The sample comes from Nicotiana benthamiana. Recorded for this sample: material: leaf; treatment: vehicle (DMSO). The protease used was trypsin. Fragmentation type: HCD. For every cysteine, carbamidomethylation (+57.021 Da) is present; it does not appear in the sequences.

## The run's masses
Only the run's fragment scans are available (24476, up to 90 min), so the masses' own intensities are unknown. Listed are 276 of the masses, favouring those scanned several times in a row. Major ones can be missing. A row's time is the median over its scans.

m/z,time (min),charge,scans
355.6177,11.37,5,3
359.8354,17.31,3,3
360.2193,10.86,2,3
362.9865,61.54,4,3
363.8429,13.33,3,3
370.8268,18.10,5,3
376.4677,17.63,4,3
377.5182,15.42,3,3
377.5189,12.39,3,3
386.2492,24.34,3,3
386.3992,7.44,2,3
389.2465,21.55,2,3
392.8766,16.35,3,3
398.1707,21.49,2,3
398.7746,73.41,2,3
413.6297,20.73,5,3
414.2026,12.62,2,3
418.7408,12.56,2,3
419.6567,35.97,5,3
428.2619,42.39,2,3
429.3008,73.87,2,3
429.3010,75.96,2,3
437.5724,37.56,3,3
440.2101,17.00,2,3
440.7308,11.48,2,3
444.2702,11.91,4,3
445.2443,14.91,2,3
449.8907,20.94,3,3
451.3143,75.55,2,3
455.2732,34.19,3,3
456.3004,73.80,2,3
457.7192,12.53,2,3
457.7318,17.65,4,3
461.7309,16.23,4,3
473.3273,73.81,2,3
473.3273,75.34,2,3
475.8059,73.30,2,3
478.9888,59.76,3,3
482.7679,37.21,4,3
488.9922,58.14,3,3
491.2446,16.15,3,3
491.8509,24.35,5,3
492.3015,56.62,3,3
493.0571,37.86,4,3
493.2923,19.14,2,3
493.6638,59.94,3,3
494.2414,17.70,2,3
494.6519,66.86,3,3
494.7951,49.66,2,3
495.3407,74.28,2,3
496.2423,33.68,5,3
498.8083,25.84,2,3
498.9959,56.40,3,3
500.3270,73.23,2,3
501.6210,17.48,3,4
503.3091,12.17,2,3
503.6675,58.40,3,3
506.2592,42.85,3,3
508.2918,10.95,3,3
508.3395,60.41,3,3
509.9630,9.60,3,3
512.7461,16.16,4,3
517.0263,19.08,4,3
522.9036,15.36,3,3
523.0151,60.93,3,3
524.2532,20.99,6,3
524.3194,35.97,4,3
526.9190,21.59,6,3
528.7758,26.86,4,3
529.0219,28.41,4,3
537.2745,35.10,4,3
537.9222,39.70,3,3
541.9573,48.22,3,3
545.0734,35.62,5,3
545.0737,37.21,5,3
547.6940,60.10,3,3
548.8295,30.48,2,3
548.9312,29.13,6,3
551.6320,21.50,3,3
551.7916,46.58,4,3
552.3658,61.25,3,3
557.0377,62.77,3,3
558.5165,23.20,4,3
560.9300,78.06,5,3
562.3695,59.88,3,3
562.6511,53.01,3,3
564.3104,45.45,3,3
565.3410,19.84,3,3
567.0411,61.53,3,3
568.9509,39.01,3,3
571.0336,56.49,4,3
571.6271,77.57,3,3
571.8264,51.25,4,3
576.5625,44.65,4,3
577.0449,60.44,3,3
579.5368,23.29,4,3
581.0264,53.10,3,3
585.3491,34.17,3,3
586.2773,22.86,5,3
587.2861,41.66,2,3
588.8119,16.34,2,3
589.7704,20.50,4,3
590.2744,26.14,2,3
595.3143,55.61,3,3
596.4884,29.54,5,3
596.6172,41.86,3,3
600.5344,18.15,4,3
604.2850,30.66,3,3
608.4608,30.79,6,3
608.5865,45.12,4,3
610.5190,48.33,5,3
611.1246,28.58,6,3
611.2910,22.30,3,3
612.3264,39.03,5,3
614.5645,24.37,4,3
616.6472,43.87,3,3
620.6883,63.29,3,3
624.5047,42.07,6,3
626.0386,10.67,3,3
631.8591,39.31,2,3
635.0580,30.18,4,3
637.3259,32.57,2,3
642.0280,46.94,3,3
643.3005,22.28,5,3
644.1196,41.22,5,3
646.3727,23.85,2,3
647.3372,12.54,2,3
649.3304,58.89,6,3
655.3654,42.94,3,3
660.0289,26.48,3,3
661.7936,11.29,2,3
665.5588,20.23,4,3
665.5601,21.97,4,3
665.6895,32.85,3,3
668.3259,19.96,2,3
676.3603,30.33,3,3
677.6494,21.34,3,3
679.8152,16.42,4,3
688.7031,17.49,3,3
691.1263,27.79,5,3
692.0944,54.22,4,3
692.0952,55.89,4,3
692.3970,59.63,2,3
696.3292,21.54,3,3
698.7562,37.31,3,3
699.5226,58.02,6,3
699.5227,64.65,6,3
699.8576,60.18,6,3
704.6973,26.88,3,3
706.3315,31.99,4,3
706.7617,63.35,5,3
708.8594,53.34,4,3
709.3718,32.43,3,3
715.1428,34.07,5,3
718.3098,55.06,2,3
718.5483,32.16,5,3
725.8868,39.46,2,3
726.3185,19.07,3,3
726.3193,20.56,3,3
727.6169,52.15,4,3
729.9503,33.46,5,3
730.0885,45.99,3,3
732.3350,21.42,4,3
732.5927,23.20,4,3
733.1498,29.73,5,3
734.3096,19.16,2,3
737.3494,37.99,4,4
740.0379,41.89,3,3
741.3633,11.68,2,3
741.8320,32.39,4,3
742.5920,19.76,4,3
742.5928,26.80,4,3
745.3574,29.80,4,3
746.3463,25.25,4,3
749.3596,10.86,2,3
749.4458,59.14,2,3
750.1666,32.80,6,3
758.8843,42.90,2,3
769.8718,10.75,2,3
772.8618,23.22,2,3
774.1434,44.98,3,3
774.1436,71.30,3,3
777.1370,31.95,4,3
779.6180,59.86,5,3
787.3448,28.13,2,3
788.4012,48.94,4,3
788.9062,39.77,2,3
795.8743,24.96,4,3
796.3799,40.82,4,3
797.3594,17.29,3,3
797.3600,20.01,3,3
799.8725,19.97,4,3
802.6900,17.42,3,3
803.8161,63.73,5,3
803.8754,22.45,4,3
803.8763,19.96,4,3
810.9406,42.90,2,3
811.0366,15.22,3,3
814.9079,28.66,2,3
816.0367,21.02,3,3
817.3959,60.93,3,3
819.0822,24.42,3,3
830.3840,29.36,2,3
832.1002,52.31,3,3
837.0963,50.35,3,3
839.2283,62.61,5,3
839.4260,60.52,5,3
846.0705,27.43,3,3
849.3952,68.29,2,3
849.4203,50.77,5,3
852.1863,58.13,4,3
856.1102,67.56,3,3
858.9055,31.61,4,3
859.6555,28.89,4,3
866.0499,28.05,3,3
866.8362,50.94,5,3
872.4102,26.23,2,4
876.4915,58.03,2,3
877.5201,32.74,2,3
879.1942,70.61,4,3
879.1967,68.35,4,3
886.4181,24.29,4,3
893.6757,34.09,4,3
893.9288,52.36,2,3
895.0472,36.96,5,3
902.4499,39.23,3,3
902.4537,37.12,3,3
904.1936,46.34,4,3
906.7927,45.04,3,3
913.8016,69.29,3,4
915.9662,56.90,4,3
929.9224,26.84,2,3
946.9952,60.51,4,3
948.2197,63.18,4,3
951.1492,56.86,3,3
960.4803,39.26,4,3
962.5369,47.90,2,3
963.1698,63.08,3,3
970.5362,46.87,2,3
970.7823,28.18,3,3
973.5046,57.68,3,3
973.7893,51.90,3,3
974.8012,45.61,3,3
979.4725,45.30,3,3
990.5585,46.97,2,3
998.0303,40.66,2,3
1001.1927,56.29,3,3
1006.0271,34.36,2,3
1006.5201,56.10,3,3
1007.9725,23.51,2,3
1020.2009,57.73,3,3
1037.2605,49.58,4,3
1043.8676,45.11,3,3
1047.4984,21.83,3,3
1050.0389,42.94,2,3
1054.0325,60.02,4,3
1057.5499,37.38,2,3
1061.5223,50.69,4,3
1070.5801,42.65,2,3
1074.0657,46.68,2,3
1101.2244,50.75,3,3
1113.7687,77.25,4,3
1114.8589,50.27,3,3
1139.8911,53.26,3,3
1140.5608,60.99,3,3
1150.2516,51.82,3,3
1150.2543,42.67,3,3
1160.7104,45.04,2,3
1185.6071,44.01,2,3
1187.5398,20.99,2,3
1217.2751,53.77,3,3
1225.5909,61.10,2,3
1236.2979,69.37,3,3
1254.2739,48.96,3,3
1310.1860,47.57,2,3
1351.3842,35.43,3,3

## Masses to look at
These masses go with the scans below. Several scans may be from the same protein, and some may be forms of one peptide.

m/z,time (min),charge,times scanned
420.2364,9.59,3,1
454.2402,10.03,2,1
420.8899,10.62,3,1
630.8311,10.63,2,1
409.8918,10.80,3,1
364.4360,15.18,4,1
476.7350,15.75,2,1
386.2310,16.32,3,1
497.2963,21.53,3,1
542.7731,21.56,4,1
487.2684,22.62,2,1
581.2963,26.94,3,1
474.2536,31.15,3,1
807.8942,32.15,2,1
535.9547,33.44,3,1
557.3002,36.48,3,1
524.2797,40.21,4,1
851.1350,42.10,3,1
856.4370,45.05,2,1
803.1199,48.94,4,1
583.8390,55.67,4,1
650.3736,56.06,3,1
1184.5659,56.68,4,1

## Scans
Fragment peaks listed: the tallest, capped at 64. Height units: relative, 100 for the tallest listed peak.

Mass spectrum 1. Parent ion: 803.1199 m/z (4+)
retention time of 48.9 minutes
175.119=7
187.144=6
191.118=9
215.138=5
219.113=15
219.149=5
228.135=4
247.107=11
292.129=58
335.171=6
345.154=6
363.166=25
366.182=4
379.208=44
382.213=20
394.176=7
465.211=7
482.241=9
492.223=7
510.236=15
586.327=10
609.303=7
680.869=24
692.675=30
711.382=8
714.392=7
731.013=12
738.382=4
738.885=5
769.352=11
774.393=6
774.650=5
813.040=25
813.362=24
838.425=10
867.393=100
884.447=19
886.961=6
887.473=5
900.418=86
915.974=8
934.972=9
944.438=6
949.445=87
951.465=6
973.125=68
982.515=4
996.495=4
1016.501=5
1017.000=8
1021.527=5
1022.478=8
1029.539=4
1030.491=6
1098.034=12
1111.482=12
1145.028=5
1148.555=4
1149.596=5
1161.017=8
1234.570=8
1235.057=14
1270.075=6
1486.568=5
Identified fragments: 175.12 [y1+ +R], 379.21 [y3+ +FG], 382.21 [y6++ +RID], 680.87 [y12++], 738.38 [y13++ +D], 838.43 [y15++ +AE], 692.68 [y18+++ +ERD], 731.01 [y19+++ +D], 769.35 [y20+++ +D], 813.04 [y21+++ +M], 867.39 [y22+++ +Y], 900.42 [y23+++ +V], 949.45 [y24+++ +F], 973.13 [y25+++ +A], 292.13 [b3+ +SGF], 363.17 [b4+ +A], 510.24 [b5+ +F], 609.30 [b6+ +V], 1145.03 [y20-NH3++], 345.15 [b4-H2O+], 492.22 [b5-H2O+], 335.17 [a4+], 482.24 [a5+], 191.12 [int. FA-CO], 219.11 [int. FA], 366.18 [int. FAF], 738.89 [y13++ isotope]
Leading candidate: SGFAFVYMDDERDAEDAIQGLDRIDFGR selected as M+1 [0.99]
From: Serine/arginine-rich splicing factor RS31-like isoform X1 (LOC104243504, A0A1U7YCM9, Nicotiana sylvestris)

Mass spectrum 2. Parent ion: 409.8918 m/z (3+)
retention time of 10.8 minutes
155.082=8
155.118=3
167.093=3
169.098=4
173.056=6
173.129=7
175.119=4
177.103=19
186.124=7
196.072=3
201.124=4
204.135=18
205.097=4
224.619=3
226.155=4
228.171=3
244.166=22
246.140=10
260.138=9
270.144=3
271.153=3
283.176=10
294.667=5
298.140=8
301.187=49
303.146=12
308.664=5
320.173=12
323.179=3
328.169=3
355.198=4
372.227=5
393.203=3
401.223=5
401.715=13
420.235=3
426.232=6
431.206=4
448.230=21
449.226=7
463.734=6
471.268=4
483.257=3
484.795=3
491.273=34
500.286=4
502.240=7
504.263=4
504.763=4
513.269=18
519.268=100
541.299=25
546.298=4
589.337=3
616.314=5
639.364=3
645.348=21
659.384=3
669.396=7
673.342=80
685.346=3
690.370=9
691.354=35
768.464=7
Identified fragments: 244.17 [y2+ +PK], 541.30 [y5+ +PAE], 271.15 [y5++], 669.40 [y6+ +K], 768.46 [y7+ +V], 484.80 [y9++ +TV], 173.06 [b2+ +DG], 226.16 [y2-H2O+], 355.20 [y3-H2O+], 426.23 [y4-H2O+]
Leading candidate: DGSTVVKPAEPK [0.40]

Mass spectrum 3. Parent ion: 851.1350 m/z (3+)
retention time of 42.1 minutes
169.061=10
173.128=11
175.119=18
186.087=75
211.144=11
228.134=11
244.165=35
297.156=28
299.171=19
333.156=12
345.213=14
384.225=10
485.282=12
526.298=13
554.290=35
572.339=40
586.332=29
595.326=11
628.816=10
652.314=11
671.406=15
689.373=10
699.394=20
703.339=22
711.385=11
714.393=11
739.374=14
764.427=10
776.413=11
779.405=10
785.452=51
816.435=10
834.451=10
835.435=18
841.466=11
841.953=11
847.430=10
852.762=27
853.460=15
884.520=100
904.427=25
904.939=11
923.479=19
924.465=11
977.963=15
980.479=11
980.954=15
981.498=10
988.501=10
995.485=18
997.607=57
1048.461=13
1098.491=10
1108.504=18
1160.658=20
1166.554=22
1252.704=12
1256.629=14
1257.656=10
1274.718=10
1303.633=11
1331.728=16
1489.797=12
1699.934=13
Identified fragments: 244.17 [y2+ +PK], 345.21 [y3+ +T], 572.34 [y6+ +GLG], 671.41 [y7+ +V], 785.45 [y8+ +N], 884.52 [y9+ +V], 997.61 [y10+ +I], 1160.66 [y11+ +Y], 1274.72 [y12+ +N], 1331.73 [y13+ +G], 1489.80 [y15+ +GT], 1699.93 [y17+ +PL], 186.09 [b2+ +AN], 299.17 [b3+ +L], 595.33 [b6+ +PAQ], 739.37 [b8+ +SG], 384.23 [y4-H2O+], 841.47 [y17-H2O++], 841.95 [y17-NH3++], 169.06 [b2-NH3+], 834.45 [b9-H2O+], 835.44 [b9-NH3+], 211.14 [int. LP], 228.13 [int. NL], 297.16 [int. PAQ], 554.29 [int. PAQSGL]
Leading candidate: ANLPAQSGLPLGTGNYIVNVGLGTPK [0.99]
From: Protein ASPARTIC PROTEASE IN GUARD CELL 2-like (LOC104232155, A0A1U7X9I0, Nicotiana sylvestris)

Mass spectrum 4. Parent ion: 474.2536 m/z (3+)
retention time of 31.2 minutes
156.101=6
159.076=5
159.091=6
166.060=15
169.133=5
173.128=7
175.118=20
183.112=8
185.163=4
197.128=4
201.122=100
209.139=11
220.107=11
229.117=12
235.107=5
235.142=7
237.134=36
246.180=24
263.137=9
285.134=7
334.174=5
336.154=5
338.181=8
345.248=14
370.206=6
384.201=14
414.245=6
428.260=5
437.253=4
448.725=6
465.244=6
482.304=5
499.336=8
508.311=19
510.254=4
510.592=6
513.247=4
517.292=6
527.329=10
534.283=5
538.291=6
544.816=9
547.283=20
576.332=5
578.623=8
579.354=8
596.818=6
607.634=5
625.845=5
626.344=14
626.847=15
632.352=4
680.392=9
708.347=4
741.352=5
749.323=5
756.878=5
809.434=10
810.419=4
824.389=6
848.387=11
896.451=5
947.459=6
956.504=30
Identified fragments: 246.18 [y2+ +VK], 345.25 [y3+ +V], 173.13 [y3++], 508.31 [y4+ +Y], 579.35 [y5+ +A], 680.39 [y6+ +T], 809.43 [y7+ +E], 956.50 [y8+ +F], 547.28 [y9++ +H], 596.82 [y10++ +V], 229.12 [b2+ +DL], 465.24 [b4+ +VH], 741.35 [b6+ +FE], 824.39 [b7-H2O+], 201.12 [a2+], 209.14 [int. VH-CO], 235.11 [int. AY], 235.14 [int. YV-CO], 237.13 [int. VH], 263.14 [int. YV], 285.13 [int. HF], 334.17 [int. AYV], 336.15 [int. TAY], 384.20 [int. VHF]
Leading candidate: DLVHFETAYVVK [0.99]
From: Protein arginine N-methyltransferase (LOC104235380, A0A1U7X981, Nicotiana sylvestris)

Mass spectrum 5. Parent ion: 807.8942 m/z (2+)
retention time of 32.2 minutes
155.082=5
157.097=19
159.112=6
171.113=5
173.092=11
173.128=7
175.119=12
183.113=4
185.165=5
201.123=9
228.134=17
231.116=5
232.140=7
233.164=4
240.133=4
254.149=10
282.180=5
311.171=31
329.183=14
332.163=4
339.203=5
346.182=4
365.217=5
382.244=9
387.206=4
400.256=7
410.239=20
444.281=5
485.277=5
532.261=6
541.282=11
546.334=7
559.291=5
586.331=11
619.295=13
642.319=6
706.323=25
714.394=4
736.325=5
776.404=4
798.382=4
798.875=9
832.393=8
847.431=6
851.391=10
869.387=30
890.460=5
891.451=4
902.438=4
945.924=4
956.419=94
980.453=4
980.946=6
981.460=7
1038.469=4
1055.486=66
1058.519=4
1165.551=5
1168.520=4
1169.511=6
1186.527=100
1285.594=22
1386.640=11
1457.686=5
Identified fragments: 175.12 [y1+ +R], 232.14 [y2+ +G], 346.18 [y3+ +N], 532.26 [y4+ +W], 619.30 [y5+ +S], 706.32 [y6+ +S], 869.39 [y7+ +Y], 956.42 [y8+ +S], 1055.49 [y9+ +V], 1186.53 [y10+ +M], 1285.59 [y11+ +V], 1386.64 [y12+ +T], 1457.69 [y13+ +A], 157.10 [b2+ +GV], 228.13 [b3+ +A], 329.18 [b4+ +T], 559.29 [b6+ +VM], 1038.47 [y9-NH3+], 1168.52 [y10-H2O+], 1169.51 [y10-NH3+], 311.17 [b4-H2O+], 410.24 [b5-H2O+], 541.28 [b6-H2O+], 798.38 [prec-H2O++], 798.88 [prec-NH3++], 155.08 [int. AT-H2O], 171.11 [int. VA], 173.09 [int. AT], 173.13 [int. TV-CO], 183.11 [int. TV-H2O], 201.12 [int. TV], 231.12 [int. VM], 332.16 [int. TVM]
Leading candidate: GVATVMVSYSSWNGR selected as M+1 [0.99]
From: Lysosomal beta glucosidase-like (LOC104234444, A0A1U7X9H3, Nicotiana sylvestris)

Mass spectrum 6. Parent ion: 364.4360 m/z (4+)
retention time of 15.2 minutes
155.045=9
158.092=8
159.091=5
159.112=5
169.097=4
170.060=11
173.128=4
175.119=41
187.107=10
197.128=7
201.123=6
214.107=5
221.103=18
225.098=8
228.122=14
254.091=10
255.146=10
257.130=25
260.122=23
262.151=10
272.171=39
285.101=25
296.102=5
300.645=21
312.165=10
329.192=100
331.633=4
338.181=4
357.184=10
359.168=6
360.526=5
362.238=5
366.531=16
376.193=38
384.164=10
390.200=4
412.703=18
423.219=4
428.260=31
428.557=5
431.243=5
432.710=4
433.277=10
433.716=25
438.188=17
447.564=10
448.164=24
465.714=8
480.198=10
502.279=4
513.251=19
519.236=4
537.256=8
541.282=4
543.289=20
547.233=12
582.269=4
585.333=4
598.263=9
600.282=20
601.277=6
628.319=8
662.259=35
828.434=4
Identified fragments: 175.12 [y1+ +R], 262.15 [y2+ +S], 376.19 [y3+ +N], 513.25 [y4+ +H], 257.13 [y4++], 600.28 [y5+ +S], 300.65 [y5++], 357.18 [y6++ +L], 366.53 [y9+++ +RVE], 428.56 [y10+++ +W], 447.56 [y11+++ +G], 158.09 [y1-NH3+], 359.17 [y3-NH3+], 582.27 [y5-H2O+], 412.70 [y7-H2O++], 155.05 [b2-NH3+], 338.18 [int. LSH], 159.09 [imm(W)]
Leading candidate: NGWRVELSHNSR [0.99]
From: Serine/arginine-rich splicing factor RSZ22A isoform X1 (LOC104229117, A0A1U7WZE9, Nicotiana sylvestris)

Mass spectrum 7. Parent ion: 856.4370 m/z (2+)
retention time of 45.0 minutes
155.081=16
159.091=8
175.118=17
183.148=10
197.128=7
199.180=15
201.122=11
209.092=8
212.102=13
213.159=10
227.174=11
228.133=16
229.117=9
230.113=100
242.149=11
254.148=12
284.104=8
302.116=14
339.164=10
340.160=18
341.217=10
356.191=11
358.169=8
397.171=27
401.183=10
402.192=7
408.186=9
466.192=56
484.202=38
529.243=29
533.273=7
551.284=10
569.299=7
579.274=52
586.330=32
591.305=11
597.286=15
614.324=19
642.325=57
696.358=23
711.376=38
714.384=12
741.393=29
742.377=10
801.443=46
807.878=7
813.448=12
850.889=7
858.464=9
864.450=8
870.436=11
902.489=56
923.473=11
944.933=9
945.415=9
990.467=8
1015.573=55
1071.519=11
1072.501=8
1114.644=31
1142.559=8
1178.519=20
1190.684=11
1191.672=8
Identified fragments: none
Leading candidate: unknown

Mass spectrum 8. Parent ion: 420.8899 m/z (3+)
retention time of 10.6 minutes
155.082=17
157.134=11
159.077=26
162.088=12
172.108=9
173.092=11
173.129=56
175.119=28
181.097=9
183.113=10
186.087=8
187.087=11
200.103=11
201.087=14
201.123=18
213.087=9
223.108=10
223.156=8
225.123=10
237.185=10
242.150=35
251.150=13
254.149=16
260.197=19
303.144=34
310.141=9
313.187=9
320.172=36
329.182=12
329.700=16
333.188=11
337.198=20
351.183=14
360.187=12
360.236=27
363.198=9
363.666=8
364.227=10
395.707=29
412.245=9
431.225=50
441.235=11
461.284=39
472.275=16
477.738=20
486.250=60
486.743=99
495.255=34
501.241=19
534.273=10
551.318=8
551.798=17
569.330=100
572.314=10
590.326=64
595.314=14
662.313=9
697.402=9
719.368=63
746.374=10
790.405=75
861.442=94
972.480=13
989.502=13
Identified fragments: 360.24 [y3+ +GRK], 461.28 [y4+ +T], 590.33 [y5+ +E], 719.37 [y6+ +E], 360.19 [y6++], 790.41 [y7+ +A], 395.71 [y7++], 861.44 [y8+ +A], 431.23 [y8++], 989.50 [y9+ +Q], 495.26 [y9++], 551.80 [y10++ +L], 595.31 [y11++ +S], 159.08 [b2+ +AS], 172.11 [y3-NH3++], 572.31 [y5-H2O+], 351.18 [y6-H2O++], 972.48 [y9-NH3+], 486.25 [y9-H2O++], 486.74 [y9-NH3++], 254.15 [b3-H2O+], 173.09 [int. AE-CO], 173.13 [int. SL-CO], 183.11 [int. SL-H2O], 200.10 [int. QA], 201.09 [int. AE], 201.12 [int. SL], 242.15 [int. LQ], 313.19 [int. LQA], 329.18 [int. SLQ]
Leading candidate: ASLQAAEETGRK [0.99]
From: Protein arginine N-methyltransferase (LOC104235380, A0A1U7X981, Nicotiana sylvestris)

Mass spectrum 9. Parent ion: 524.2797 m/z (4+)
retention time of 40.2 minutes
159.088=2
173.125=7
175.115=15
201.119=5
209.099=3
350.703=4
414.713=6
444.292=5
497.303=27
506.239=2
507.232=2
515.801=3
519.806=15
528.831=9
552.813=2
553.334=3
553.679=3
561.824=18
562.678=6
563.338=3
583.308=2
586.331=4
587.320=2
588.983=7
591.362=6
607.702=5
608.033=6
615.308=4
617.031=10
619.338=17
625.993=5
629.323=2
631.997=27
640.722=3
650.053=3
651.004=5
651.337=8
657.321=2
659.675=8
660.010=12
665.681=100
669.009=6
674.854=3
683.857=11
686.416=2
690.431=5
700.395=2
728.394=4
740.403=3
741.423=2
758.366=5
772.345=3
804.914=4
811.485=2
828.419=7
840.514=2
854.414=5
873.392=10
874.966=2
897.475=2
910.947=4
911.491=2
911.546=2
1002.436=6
Identified fragments: 444.29 [y4+], 591.36 [y5+ +F], 690.43 [y6+ +V], 497.30 [y8++ +FR], 561.82 [y9++ +E], 619.34 [y10++ +D], 683.86 [y11++ +E], 740.40 [y12++ +L], 804.91 [y13++ +E], 588.98 [y14+++ +R], 632.00 [y15+++ +E], 665.68 [y16+++ +T], 615.31 [b5+], 728.39 [b6+ +L], 854.41 [b14++], 552.81 [y9-H2O++], 674.85 [y11-H2O++], 700.40 [a6+]
Leading candidate: VTERELEDEFRVFGVIR [0.99]
From: Serine/arginine-rich splicing factor RSZ22A isoform X1 (LOC104229117, A0A1U7WZE9, Nicotiana sylvestris)

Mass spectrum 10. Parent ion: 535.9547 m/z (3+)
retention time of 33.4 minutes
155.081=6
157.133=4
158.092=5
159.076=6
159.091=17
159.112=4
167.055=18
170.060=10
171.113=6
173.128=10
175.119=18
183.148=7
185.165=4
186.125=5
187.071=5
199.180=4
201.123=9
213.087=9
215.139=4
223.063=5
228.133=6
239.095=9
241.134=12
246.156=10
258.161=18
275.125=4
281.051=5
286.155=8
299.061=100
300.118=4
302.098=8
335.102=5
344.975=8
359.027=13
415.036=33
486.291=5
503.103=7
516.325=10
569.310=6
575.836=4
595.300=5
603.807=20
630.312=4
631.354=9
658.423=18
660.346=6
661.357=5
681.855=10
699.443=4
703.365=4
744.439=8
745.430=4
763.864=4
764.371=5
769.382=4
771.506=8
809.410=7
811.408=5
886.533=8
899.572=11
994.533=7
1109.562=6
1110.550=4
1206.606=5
Identified fragments: 516.33 [y4+], 631.35 [y5+ +D], 744.44 [y6+ +L], 994.53 [y8+ +SY], 1109.56 [y9+ +D], 1206.61 [y10+ +P], 603.81 [y10++], 660.35 [y11++ +L], 286.16 [b2+ +WV], 595.30 [y10-NH3++], 258.16 [a2+], 159.09 [imm(W)]
Leading candidate: WVLPDSYLDVRNK selected as M+1 [0.99]
From: Uncharacterized protein LOC107787019 (LOC107787019, A0A1S3ZID4, Nicotiana tabacum)

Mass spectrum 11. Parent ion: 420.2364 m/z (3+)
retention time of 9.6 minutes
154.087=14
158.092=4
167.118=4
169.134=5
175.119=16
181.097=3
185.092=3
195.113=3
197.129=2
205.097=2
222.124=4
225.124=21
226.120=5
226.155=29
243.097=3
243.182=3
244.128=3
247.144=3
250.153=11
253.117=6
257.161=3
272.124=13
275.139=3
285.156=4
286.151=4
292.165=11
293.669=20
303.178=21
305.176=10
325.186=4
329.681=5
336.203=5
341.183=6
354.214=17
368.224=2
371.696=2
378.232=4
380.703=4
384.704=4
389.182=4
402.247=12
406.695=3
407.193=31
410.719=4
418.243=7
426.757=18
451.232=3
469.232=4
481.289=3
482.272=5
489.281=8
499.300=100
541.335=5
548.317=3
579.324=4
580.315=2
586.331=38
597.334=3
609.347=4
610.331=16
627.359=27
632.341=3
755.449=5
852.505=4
Identified fragments: 175.12 [y1+ +R], 303.18 [y3+ +GA], 402.25 [y4+ +V], 499.30 [y5+ +P], 250.15 [y5++], 627.36 [y6+ +Q], 755.45 [y7+ +K], 378.23 [y7++], 852.51 [y8+ +P], 426.76 [y8++], 548.32 [y10++ +KD], 292.17 [b2+ +YK], 407.19 [b3+ +D], 632.34 [b5+ +PK], 380.70 [b6++ +Q], 158.09 [y1-NH3+], 286.15 [y3-NH3+], 482.27 [y5-NH3+], 610.33 [y6-NH3+], 418.24 [y8-NH3++], 275.14 [b2-NH3+], 389.18 [b3-H2O+], 371.70 [b6-H2O++], 169.13 [int. PV-CO], 197.13 [int. PV], 226.12 [int. QP], 226.16 [int. PK], 244.13 [int. KD], 257.16 [int. KQ], 325.19 [int. QPV], 341.18 [int. KDP], 354.21 [int. PKQ]
Leading candidate: YKDPKQPVGAR [0.99]
From: Lysosomal beta glucosidase-like (LOC104234444, A0A1U7X9H3, Nicotiana sylvestris)

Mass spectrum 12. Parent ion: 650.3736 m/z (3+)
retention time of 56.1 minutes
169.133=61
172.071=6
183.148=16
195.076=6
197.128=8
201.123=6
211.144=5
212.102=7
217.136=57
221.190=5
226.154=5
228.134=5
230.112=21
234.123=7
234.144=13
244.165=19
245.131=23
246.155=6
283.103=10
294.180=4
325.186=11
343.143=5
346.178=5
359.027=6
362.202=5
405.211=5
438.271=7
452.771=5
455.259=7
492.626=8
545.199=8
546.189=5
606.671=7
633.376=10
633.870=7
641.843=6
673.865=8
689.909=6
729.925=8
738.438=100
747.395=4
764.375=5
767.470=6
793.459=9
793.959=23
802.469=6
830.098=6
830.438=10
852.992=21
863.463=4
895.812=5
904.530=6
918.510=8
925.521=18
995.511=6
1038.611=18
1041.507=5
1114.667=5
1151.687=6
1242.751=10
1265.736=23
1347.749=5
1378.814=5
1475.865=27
Identified fragments: 234.14 [y2+ +SK], 362.20 [y3+ +Q], 925.52 [y7+], 1038.61 [y8+ +I], 1151.69 [y9+ +L], 1265.74 [y10+ +N], 633.38 [y10++], 1378.81 [y11+ +I], 689.91 [y11++], 1475.87 [y12+ +P], 738.44 [y12++], 802.47 [y13++ +Q], 852.99 [y14++ +T], 918.51 [y15++ +M], 245.13 [b2+ +IM], 346.18 [b3+ +T], 729.93 [y12-NH3++], 793.46 [y13-H2O++], 793.96 [y13-NH3++], 217.14 [a2+], 183.15 [int. PI-CO], 211.14 [int. PI], 212.10 [int. TQ-H2O], 228.13 [int. IN], 230.11 [int. TQ], 325.19 [int. PIN], 438.27 [int. PINL]
Leading candidate: IMTQPINLIFRFLQSK [0.99]
From: Small nuclear ribonucleoprotein E (LOC104229100, A0A1U7WZB6, Nicotiana sylvestris)

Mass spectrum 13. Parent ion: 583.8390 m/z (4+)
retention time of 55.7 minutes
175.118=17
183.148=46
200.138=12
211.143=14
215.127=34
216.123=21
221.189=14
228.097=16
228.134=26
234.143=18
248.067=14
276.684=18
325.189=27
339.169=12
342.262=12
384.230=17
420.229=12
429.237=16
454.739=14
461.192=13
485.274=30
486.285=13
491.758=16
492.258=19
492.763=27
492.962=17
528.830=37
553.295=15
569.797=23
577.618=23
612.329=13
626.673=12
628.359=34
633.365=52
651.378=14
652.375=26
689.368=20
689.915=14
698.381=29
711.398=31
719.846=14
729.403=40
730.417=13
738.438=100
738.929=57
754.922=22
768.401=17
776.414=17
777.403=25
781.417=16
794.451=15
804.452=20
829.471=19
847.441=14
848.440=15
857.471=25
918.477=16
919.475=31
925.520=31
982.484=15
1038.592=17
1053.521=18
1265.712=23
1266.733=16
Relative to scan 12, the neutral mass is about 383.23 Da heavier. Recurring here: scan 12's y2+, y7+, y8+, y10+, y10++, y11++ and y12++. Shifted by that mass: that scan's b2+ to 628.36 (b5+ here), b3+ to 729.40 (b6+ here).
Identified fragments: 234.14 [y2+ +SK], 925.52 [y7+], 1038.59 [y8+ +I], 1265.71 [y10+ +NL], 633.37 [y10++], 689.92 [y11++ +I], 738.44 [y12++ +P], 228.13 [b2+ +VQ], 384.23 [b3+ +R], 628.36 [b5+ +IM], 729.40 [b6+ +T], 857.47 [b7+ +Q], 429.24 [b7++], 711.40 [b6-H2O+], 420.23 [b7-H2O++], 200.14 [a2+], 829.47 [a7+]
Leading candidate: VQRIMTQPINLIFRFLQSK [0.99]
From: Small nuclear ribonucleoprotein E (LOC104229100, A0A1U7WZB6, Nicotiana sylvestris)

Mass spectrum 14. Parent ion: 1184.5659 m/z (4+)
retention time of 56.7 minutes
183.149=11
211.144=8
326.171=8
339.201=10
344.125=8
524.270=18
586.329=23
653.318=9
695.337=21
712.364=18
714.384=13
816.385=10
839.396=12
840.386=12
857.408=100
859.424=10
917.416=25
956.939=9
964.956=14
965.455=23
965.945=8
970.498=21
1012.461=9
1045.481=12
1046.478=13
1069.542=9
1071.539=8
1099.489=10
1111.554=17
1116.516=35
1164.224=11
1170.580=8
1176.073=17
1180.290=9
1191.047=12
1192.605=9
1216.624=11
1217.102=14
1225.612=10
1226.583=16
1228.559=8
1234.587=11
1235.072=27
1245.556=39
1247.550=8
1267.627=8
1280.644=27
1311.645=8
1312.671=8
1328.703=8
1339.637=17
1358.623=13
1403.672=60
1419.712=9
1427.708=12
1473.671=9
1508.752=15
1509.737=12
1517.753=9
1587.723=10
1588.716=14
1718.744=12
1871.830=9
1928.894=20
Identified fragments: 524.27 [y4+], 653.32 [y5+ +E], 816.39 [y6+ +Y], 917.42 [y7+ +T], 1045.48 [y8+ +Q], 1116.52 [y9+ +A], 1245.56 [y10+ +E], 1358.62 [y11+ +L], 1587.72 [y13+ +DN], 1718.74 [y14+ +M], 1928.89 [y16+ +PL], 964.96 [y16++], 344.13 [b3+ +MDP], 1191.05 [b19++], 1234.59 [b20++ +S], 1339.64 [b22++ +PL], 1403.67 [b23++ +Q], 1508.75 [b25++ +PL], 1099.49 [y9-NH3+], 1228.56 [y10-NH3+], 326.17 [int. DPL], 339.20 [int. PLQ], 965.46 [y16++ isotope], 1046.48 [y8+ isotope], 1588.72 [y13+ isotope]
Leading candidate: MDPLPEQERFELGYRDYLQSPLQPLMDNLEAQTYETFEK selected as M+1 [0.90]
From: Protein arginine N-methyltransferase (LOC104235380, A0A1U7X981, Nicotiana sylvestris)

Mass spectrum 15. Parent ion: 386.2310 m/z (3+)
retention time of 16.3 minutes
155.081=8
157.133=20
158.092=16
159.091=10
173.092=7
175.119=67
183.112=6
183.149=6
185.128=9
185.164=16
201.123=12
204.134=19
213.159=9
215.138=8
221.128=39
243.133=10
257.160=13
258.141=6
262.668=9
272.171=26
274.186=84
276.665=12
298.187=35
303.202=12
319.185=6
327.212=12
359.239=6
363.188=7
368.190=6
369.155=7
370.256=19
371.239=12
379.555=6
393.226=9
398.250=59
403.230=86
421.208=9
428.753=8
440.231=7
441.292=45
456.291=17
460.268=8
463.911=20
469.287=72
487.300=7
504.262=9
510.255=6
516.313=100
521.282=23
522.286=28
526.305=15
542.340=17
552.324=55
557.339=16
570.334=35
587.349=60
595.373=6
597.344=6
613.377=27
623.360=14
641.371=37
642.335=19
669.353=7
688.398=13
Identified fragments: 175.12 [y1+ +R], 274.19 [y2+ +V], 403.23 [y3+ +E], 516.31 [y4+ +L], 587.35 [y5+ +A], 688.40 [y6+ +T], 327.21 [b3+ +RIG], 398.25 [b4+ +A], 469.29 [b5+ +A], 570.33 [b6+ +T], 641.37 [b7+ +A], 158.09 [y1-NH3+], 257.16 [y2-NH3+], 552.32 [b6-H2O+], 276.67 [b6-H2O++], 623.36 [b7-H2O+], 370.26 [a4+], 441.29 [a5+], 542.34 [a6+], 613.38 [a7+], 155.08 [int. AT-H2O], 157.13 [int. AL-CO], 173.09 [int. AT], 185.13 [int. AL], 215.14 [int. LE-CO], 243.13 [int. LE]
Leading candidate: RIGAATALEVR [0.90]; or RIGAATAIEVR [0.05]
Mass alone cannot separate the I and L versions.
From: Lysosomal beta glucosidase-like (LOC104234444, A0A1U7X9H3, Nicotiana sylvestris)

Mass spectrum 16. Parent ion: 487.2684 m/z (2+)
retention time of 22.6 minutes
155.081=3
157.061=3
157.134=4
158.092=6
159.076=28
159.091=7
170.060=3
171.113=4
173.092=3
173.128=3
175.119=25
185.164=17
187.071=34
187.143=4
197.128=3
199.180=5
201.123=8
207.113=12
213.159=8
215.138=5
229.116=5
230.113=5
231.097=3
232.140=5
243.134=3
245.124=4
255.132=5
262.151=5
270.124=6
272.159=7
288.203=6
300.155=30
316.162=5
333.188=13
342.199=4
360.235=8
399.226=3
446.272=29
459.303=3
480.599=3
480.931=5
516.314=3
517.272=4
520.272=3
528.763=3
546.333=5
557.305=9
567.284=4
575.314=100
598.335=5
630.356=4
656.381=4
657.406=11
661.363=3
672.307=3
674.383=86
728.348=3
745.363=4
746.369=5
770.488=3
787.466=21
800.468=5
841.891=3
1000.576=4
Identified fragments: 175.12 [y1+ +R], 262.15 [y2+ +S], 333.19 [y3+ +A], 446.27 [y4+ +I], 575.31 [y5+ +E], 674.38 [y6+ +V], 787.47 [y7+ +L], 187.07 [b2+ +DA], 300.16 [b3+ +L], 399.23 [b4+ +V], 158.09 [y1-NH3+], 245.12 [y2-NH3+], 316.16 [y3-NH3+], 557.31 [y5-H2O+], 159.08 [a2+], 272.16 [a3+], 185.16 [int. LV-CO], 201.12 [int. VE-CO], 213.16 [int. LV], 215.14 [int. EI-CO], 229.12 [int. VE], 243.13 [int. EI], 342.20 [int. LVE]
Leading candidate: DALVEIASR [0.99]
From: KH domain-containing protein At4g18375-like (LOC104238535, A0A1U7XXF7, Nicotiana sylvestris)

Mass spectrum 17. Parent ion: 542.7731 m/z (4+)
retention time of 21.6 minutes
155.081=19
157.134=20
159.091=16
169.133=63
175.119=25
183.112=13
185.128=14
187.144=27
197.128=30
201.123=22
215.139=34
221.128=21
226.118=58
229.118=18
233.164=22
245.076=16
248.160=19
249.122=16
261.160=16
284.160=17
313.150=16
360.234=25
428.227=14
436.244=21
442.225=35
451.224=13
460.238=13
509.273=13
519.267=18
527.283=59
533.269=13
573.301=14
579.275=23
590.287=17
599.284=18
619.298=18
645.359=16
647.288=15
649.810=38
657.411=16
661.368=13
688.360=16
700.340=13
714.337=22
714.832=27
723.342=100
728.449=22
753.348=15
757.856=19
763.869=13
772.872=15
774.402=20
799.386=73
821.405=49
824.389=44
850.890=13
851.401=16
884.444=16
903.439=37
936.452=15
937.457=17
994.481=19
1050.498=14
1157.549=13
Identified fragments: 248.16 [y2+ +TK], 436.24 [y4+ +ST], 573.30 [y5+ +H], 799.39 [y7+ +PE], 936.45 [y8+ +H], 1050.50 [y9+ +N], 599.28 [y10++ +F], 649.81 [y11++ +T], 723.34 [y12++ +F], 772.87 [y13++ +V], 821.41 [y14++ +P], 215.14 [b2+ +LT], 527.28 [b5+ +SPQ], 590.29 [y10-H2O++], 714.34 [y12-H2O++], 714.83 [y12-NH3++], 763.87 [y13-H2O++], 197.13 [b2-H2O+], 284.16 [b3-H2O+], 509.27 [b5-H2O+], 187.14 [a2+], 221.13 [int. FT-CO], 226.12 [int. PQ], 249.12 [int. FT], 313.15 [int. SPQ], 937.46 [y8+ isotope]
Leading candidate: LTSPQPVFTFNHPEHSTTK [0.99]
From: Protein arginine N-methyltransferase (LOC104235380, A0A1U7X981, Nicotiana sylvestris)

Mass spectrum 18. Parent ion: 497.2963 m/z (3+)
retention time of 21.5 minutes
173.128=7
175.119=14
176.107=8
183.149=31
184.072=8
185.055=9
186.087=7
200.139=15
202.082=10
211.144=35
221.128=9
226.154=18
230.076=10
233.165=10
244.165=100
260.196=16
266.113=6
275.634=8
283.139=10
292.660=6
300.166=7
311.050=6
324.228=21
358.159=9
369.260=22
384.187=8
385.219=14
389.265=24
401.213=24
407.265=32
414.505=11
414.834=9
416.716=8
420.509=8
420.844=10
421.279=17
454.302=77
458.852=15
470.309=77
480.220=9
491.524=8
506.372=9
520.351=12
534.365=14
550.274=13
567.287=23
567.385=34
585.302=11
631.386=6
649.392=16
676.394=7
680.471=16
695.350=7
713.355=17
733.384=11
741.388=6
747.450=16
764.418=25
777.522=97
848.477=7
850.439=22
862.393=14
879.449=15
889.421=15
Identified fragments: 244.17 [y2+ +PK], 454.30 [y4+ +PL], 567.39 [y5+ +L], 680.47 [y6+ +L], 777.52 [y7+ +P], 389.27 [y7++], 300.17 [b3+ +NGK], 401.21 [b4+ +T], 585.30 [b6+ +PS], 713.36 [b7+ +Q], 226.15 [y2-H2O+], 283.14 [b3-NH3+], 384.19 [b4-NH3+], 567.29 [b6-H2O+], 695.35 [b7-H2O+], 324.23 [int. PLL], 421.28 [int. PLLP], 534.37 [int. PLLPL]
Leading candidate: NGKTPSQPLLPLPK [0.99]
From: Lysosomal beta glucosidase-like (LOC104234444, A0A1U7X9H3, Nicotiana sylvestris)
Probable co-eluting peptide: NDDEIFIK [z=2] - 230.08 [b2+], 260.20 [y2+], 407.27 [y3+], 520.35 [y4+], 649.39 [y5+], 764.42 [y6+], 879.45 [y7+]

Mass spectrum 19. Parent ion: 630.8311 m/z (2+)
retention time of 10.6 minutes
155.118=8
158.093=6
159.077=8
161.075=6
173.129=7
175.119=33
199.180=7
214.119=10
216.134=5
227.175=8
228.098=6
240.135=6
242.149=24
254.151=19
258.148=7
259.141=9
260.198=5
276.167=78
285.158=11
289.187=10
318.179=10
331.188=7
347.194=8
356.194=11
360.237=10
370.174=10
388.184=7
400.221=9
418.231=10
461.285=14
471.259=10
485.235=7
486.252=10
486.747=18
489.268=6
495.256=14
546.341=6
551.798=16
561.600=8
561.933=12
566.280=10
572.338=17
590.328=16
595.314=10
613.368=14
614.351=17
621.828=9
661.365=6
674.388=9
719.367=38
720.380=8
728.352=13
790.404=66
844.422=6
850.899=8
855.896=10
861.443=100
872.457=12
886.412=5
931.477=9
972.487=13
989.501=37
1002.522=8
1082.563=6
Same neutral mass as scan 8, at another charge and at about the same time. The peaks in common include that scan's y5+, y6+, y7+, y8+, y9+, y9++, y10++ and y11++.
Identified fragments: 360.24 [y3+ +GRK], 461.29 [y4+ +T], 590.33 [y5+ +E], 719.37 [y6+ +E], 790.40 [y7+ +A], 861.44 [y8+ +A], 989.50 [y9+ +Q], 495.26 [y9++], 551.80 [y10++ +L], 595.31 [y11++ +S], 159.08 [b2+ +AS], 400.22 [b4+ +LQ], 471.26 [b5+ +A], 844.42 [y8-NH3+], 972.49 [y9-NH3+], 486.25 [y9-H2O++], 486.75 [y9-NH3++], 254.15 [b3-H2O+], 621.83 [prec-H2O++], 242.15 [int. LQ]
Leading candidate: ASLQAAEETGRK [0.99]
From: Protein arginine N-methyltransferase (LOC104235380, A0A1U7X981, Nicotiana sylvestris)

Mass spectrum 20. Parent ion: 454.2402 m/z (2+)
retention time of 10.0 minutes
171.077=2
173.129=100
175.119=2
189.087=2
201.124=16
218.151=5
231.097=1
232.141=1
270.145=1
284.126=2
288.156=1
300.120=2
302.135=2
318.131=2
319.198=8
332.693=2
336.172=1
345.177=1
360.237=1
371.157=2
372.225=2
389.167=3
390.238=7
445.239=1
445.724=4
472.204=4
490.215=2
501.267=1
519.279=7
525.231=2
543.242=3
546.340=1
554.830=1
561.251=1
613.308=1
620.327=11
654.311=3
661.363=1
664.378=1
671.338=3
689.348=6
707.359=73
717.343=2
Identified fragments: 620.33 [y6+], 707.36 [y7+ +S], 201.12 [b2+ +SL], 288.16 [b3+ +S], 490.22 [b5+ +DS], 561.25 [b6+ +A], 689.35 [y7-H2O+], 345.18 [y7-H2O++], 270.15 [b3-H2O+], 472.20 [b5-H2O+], 543.24 [b6-H2O+], 173.13 [a2+], 445.24 [prec-H2O++], 445.72 [prec-NH3++]
Leading candidate: SLSDSAISK [0.90]
From: Uncharacterized protein LOC104235679 (LOC104235679, A0A1U7XAA7, Nicotiana sylvestris)

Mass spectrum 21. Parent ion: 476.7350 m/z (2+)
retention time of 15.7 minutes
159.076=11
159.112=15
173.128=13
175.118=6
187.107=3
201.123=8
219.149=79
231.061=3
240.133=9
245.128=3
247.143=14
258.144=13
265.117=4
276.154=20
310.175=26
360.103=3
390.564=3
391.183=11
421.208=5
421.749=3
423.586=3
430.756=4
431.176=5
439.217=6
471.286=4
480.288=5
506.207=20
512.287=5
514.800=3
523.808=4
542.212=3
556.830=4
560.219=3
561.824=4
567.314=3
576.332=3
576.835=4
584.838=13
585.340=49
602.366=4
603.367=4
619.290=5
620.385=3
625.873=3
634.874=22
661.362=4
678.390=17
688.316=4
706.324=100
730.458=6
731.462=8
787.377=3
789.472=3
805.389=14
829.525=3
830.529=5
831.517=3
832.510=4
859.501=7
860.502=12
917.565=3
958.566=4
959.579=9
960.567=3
Identified fragments: 276.15 [y2+ +EK], 391.18 [y3+ +D], 506.21 [y4+ +D], 619.29 [y5+ +I], 706.32 [y6+ +S], 805.39 [y7+ +V], 247.14 [b2+ +FV], 258.14 [y2-H2O+], 688.32 [y6-H2O+], 787.38 [y7-H2O+], 219.15 [a2+], 159.11 [int. VS-CO], 173.13 [int. SI-CO], 187.11 [int. VS], 201.12 [int. SI], 231.06 [int. DD], 360.10 [int. DDE], 431.18 [int. SIDD]
Leading candidate: FVSIDDEK [0.99]
From: S-norcoclaurine synthase-like (LOC104229420, A0A1U7WST1, Nicotiana sylvestris)

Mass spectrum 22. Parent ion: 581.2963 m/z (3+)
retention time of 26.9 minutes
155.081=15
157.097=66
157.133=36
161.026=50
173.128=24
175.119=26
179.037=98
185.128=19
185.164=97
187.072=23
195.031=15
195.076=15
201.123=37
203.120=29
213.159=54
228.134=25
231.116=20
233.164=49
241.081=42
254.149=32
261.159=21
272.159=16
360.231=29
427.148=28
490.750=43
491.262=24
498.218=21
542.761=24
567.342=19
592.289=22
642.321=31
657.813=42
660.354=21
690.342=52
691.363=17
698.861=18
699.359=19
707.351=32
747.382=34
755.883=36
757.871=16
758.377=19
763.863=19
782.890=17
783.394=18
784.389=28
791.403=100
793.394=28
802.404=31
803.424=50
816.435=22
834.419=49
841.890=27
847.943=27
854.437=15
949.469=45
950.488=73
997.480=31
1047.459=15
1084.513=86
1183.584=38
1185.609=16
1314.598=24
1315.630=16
Identified fragments: 360.23 [y3+ +GRK], 660.35 [y5+ +WN], 747.38 [y6+ +S], 834.42 [y7+ +S], 997.48 [y8+ +Y], 1084.51 [y9+ +S], 542.76 [y9++], 1183.58 [y10+ +V], 592.29 [y10++], 657.81 [y11++ +M], 707.35 [y12++ +V], 757.87 [y13++ +T], 793.39 [y14++ +A], 157.10 [b2+ +GV], 228.13 [b3+ +A], 784.39 [y14-H2O++], 254.15 [int. VAT-H2O], 272.16 [int. VAT], 758.38 [y13++ isotope]
Leading candidate: GVATVMVSYSSWNGRK [0.99]
From: Lysosomal beta glucosidase-like (LOC104234444, A0A1U7X9H3, Nicotiana sylvestris)

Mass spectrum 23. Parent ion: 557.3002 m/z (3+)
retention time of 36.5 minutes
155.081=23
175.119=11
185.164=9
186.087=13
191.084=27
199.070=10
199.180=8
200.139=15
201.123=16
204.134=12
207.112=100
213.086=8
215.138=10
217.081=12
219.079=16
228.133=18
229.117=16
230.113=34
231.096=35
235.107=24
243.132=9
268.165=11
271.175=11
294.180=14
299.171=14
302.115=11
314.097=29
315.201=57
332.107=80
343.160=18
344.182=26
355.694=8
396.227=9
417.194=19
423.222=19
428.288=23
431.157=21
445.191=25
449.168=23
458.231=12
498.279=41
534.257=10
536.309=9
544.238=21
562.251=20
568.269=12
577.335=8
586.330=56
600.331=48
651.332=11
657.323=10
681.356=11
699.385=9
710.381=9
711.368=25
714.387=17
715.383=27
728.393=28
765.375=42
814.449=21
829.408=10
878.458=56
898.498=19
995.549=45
Identified fragments: 315.20 [y3+ +PAK], 428.29 [y4+ +L], 600.33 [y6+ +GD], 728.39 [y7+ +Q], 898.50 [y9+ +GL], 995.55 [y10+ +P], 498.28 [y10++], 219.08 [b2+ +SM], 449.17 [b4+ +TE], 562.25 [b5+ +I], 829.41 [b8+ +IPG], 200.14 [y2-H2O+], 201.12 [y2-NH3+], 710.38 [y7-H2O+], 711.37 [y7-NH3+], 355.69 [y7-H2O++], 302.12 [b3-H2O+], 431.16 [b4-H2O+], 544.24 [b5-H2O+], 657.32 [b6-H2O+], 191.08 [a2+], 534.26 [a5+], 268.17 [int. IPG], 299.17 [int. GLQ], 344.18 [int. TEI], 568.27 [int. PGLQGD]
Leading candidate: SMTEIIPGLQGDLPAK [0.99]
From: Lysosomal beta glucosidase-like (LOC104234444, A0A1U7X9H3, Nicotiana sylvestris)

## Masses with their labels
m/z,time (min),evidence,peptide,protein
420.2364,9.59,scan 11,YKDPKQPVGAR,Lysosomal beta glucosidase-like (A0A1U7X9H3)
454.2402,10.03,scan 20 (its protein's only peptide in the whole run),SLSDSAISK,Uncharacterized protein LOC104235679 (A0A1U7XAA7) (rests on one peptide)
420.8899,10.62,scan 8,ASLQAAEETGRK,Protein arginine N-methyltransferase (A0A1U7X981)
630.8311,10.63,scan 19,ASLQAAEETGRK,Protein arginine N-methyltransferase (A0A1U7X981)
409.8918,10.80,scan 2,DGSTVVKPAEPK (only a guess),-
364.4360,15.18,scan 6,NGWRVELSHNSR,Serine/arginine-rich splicing factor RSZ22A isoform X1 (A0A1U7WZE9)
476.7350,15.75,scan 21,FVSIDDEK,S-norcoclaurine synthase-like (A0A1U7WST1)
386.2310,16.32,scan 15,RIGAATALEVR,Lysosomal beta glucosidase-like (A0A1U7X9H3)
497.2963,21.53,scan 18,NGKTPSQPLLPLPK,Lysosomal beta glucosidase-like (A0A1U7X9H3)
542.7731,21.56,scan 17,LTSPQPVFTFNHPEHSTTK,Protein arginine N-methyltransferase (A0A1U7X981)
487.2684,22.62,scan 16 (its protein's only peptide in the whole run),DALVEIASR,KH domain-containing protein At4g18375-like (A0A1U7XXF7) (rests on one peptide)
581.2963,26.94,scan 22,GVATVMVSYSSWNGRK,Lysosomal beta glucosidase-like (A0A1U7X9H3)
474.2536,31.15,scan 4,DLVHFETAYVVK,Protein arginine N-methyltransferase (A0A1U7X981)
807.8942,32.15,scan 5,GVATVMVSYSSWNGR selected as M+1,Lysosomal beta glucosidase-like (A0A1U7X9H3)
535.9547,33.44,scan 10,WVLPDSYLDVRNK selected as M+1,Uncharacterized protein LOC107787019 (A0A1S3ZID4)
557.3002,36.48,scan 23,SMTEIIPGLQGDLPAK,Lysosomal beta glucosidase-like (A0A1U7X9H3)
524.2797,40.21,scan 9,VTERELEDEFRVFGVIR,Serine/arginine-rich splicing factor RSZ22A isoform X1 (A0A1U7WZE9)
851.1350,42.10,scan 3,ANLPAQSGLPLGTGNYIVNVGLGTPK,Protein ASPARTIC PROTEASE IN GUARD CELL 2-like (A0A1U7X9I0)
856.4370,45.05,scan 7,unlabelled,-
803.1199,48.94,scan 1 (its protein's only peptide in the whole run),SGFAFVYMDDERDAEDAIQGLDRIDFGR selected as M+1,Serine/arginine-rich splicing factor RS31-like isoform X1 (A0A1U7YCM9) (rests on one peptide)
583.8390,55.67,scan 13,VQRIMTQPINLIFRFLQSK,Small nuclear ribonucleoprotein E (A0A1U7WZB6)
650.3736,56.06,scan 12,IMTQPINLIFRFLQSK,Small nuclear ribonucleoprotein E (A0A1U7WZB6)
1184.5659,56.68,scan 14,MDPLPEQERFELGYRDYLQSPLQPLMDNLEAQTYETFEK selected as M+1,Protein arginine N-methyltransferase (A0A1U7X981)

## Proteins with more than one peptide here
- Scans 4, 8, 14, 17 and 19: 4 peptides of Protein arginine N-methyltransferase (LOC104235380, A0A1U7X981, Nicotiana sylvestris). These scans cover residues 311-349, 394-405, 510-521 and 528-546 of its 656 residues.
- Scans 5, 11, 15, 18, 22 and 23: 6 peptides of Lysosomal beta glucosidase-like (LOC104234444, A0A1U7X9H3, Nicotiana sylvestris). These scans cover residues 28-38, 149-159, 195-210, 268-283 and 417-430 of its 628 residues.
- Scans 6 and 9: 2 peptides of Serine/arginine-rich splicing factor RSZ22A isoform X1 (LOC104229117, A0A1U7WZE9, Nicotiana sylvestris). These scans cover residues 28-44 and 77-88 of its 198 residues.
- Scans 12 and 13: 2 peptides of Small nuclear ribonucleoprotein E (LOC104229100, A0A1U7WZB6, Nicotiana sylvestris). These scans cover residues 6-24 of its 88 residues.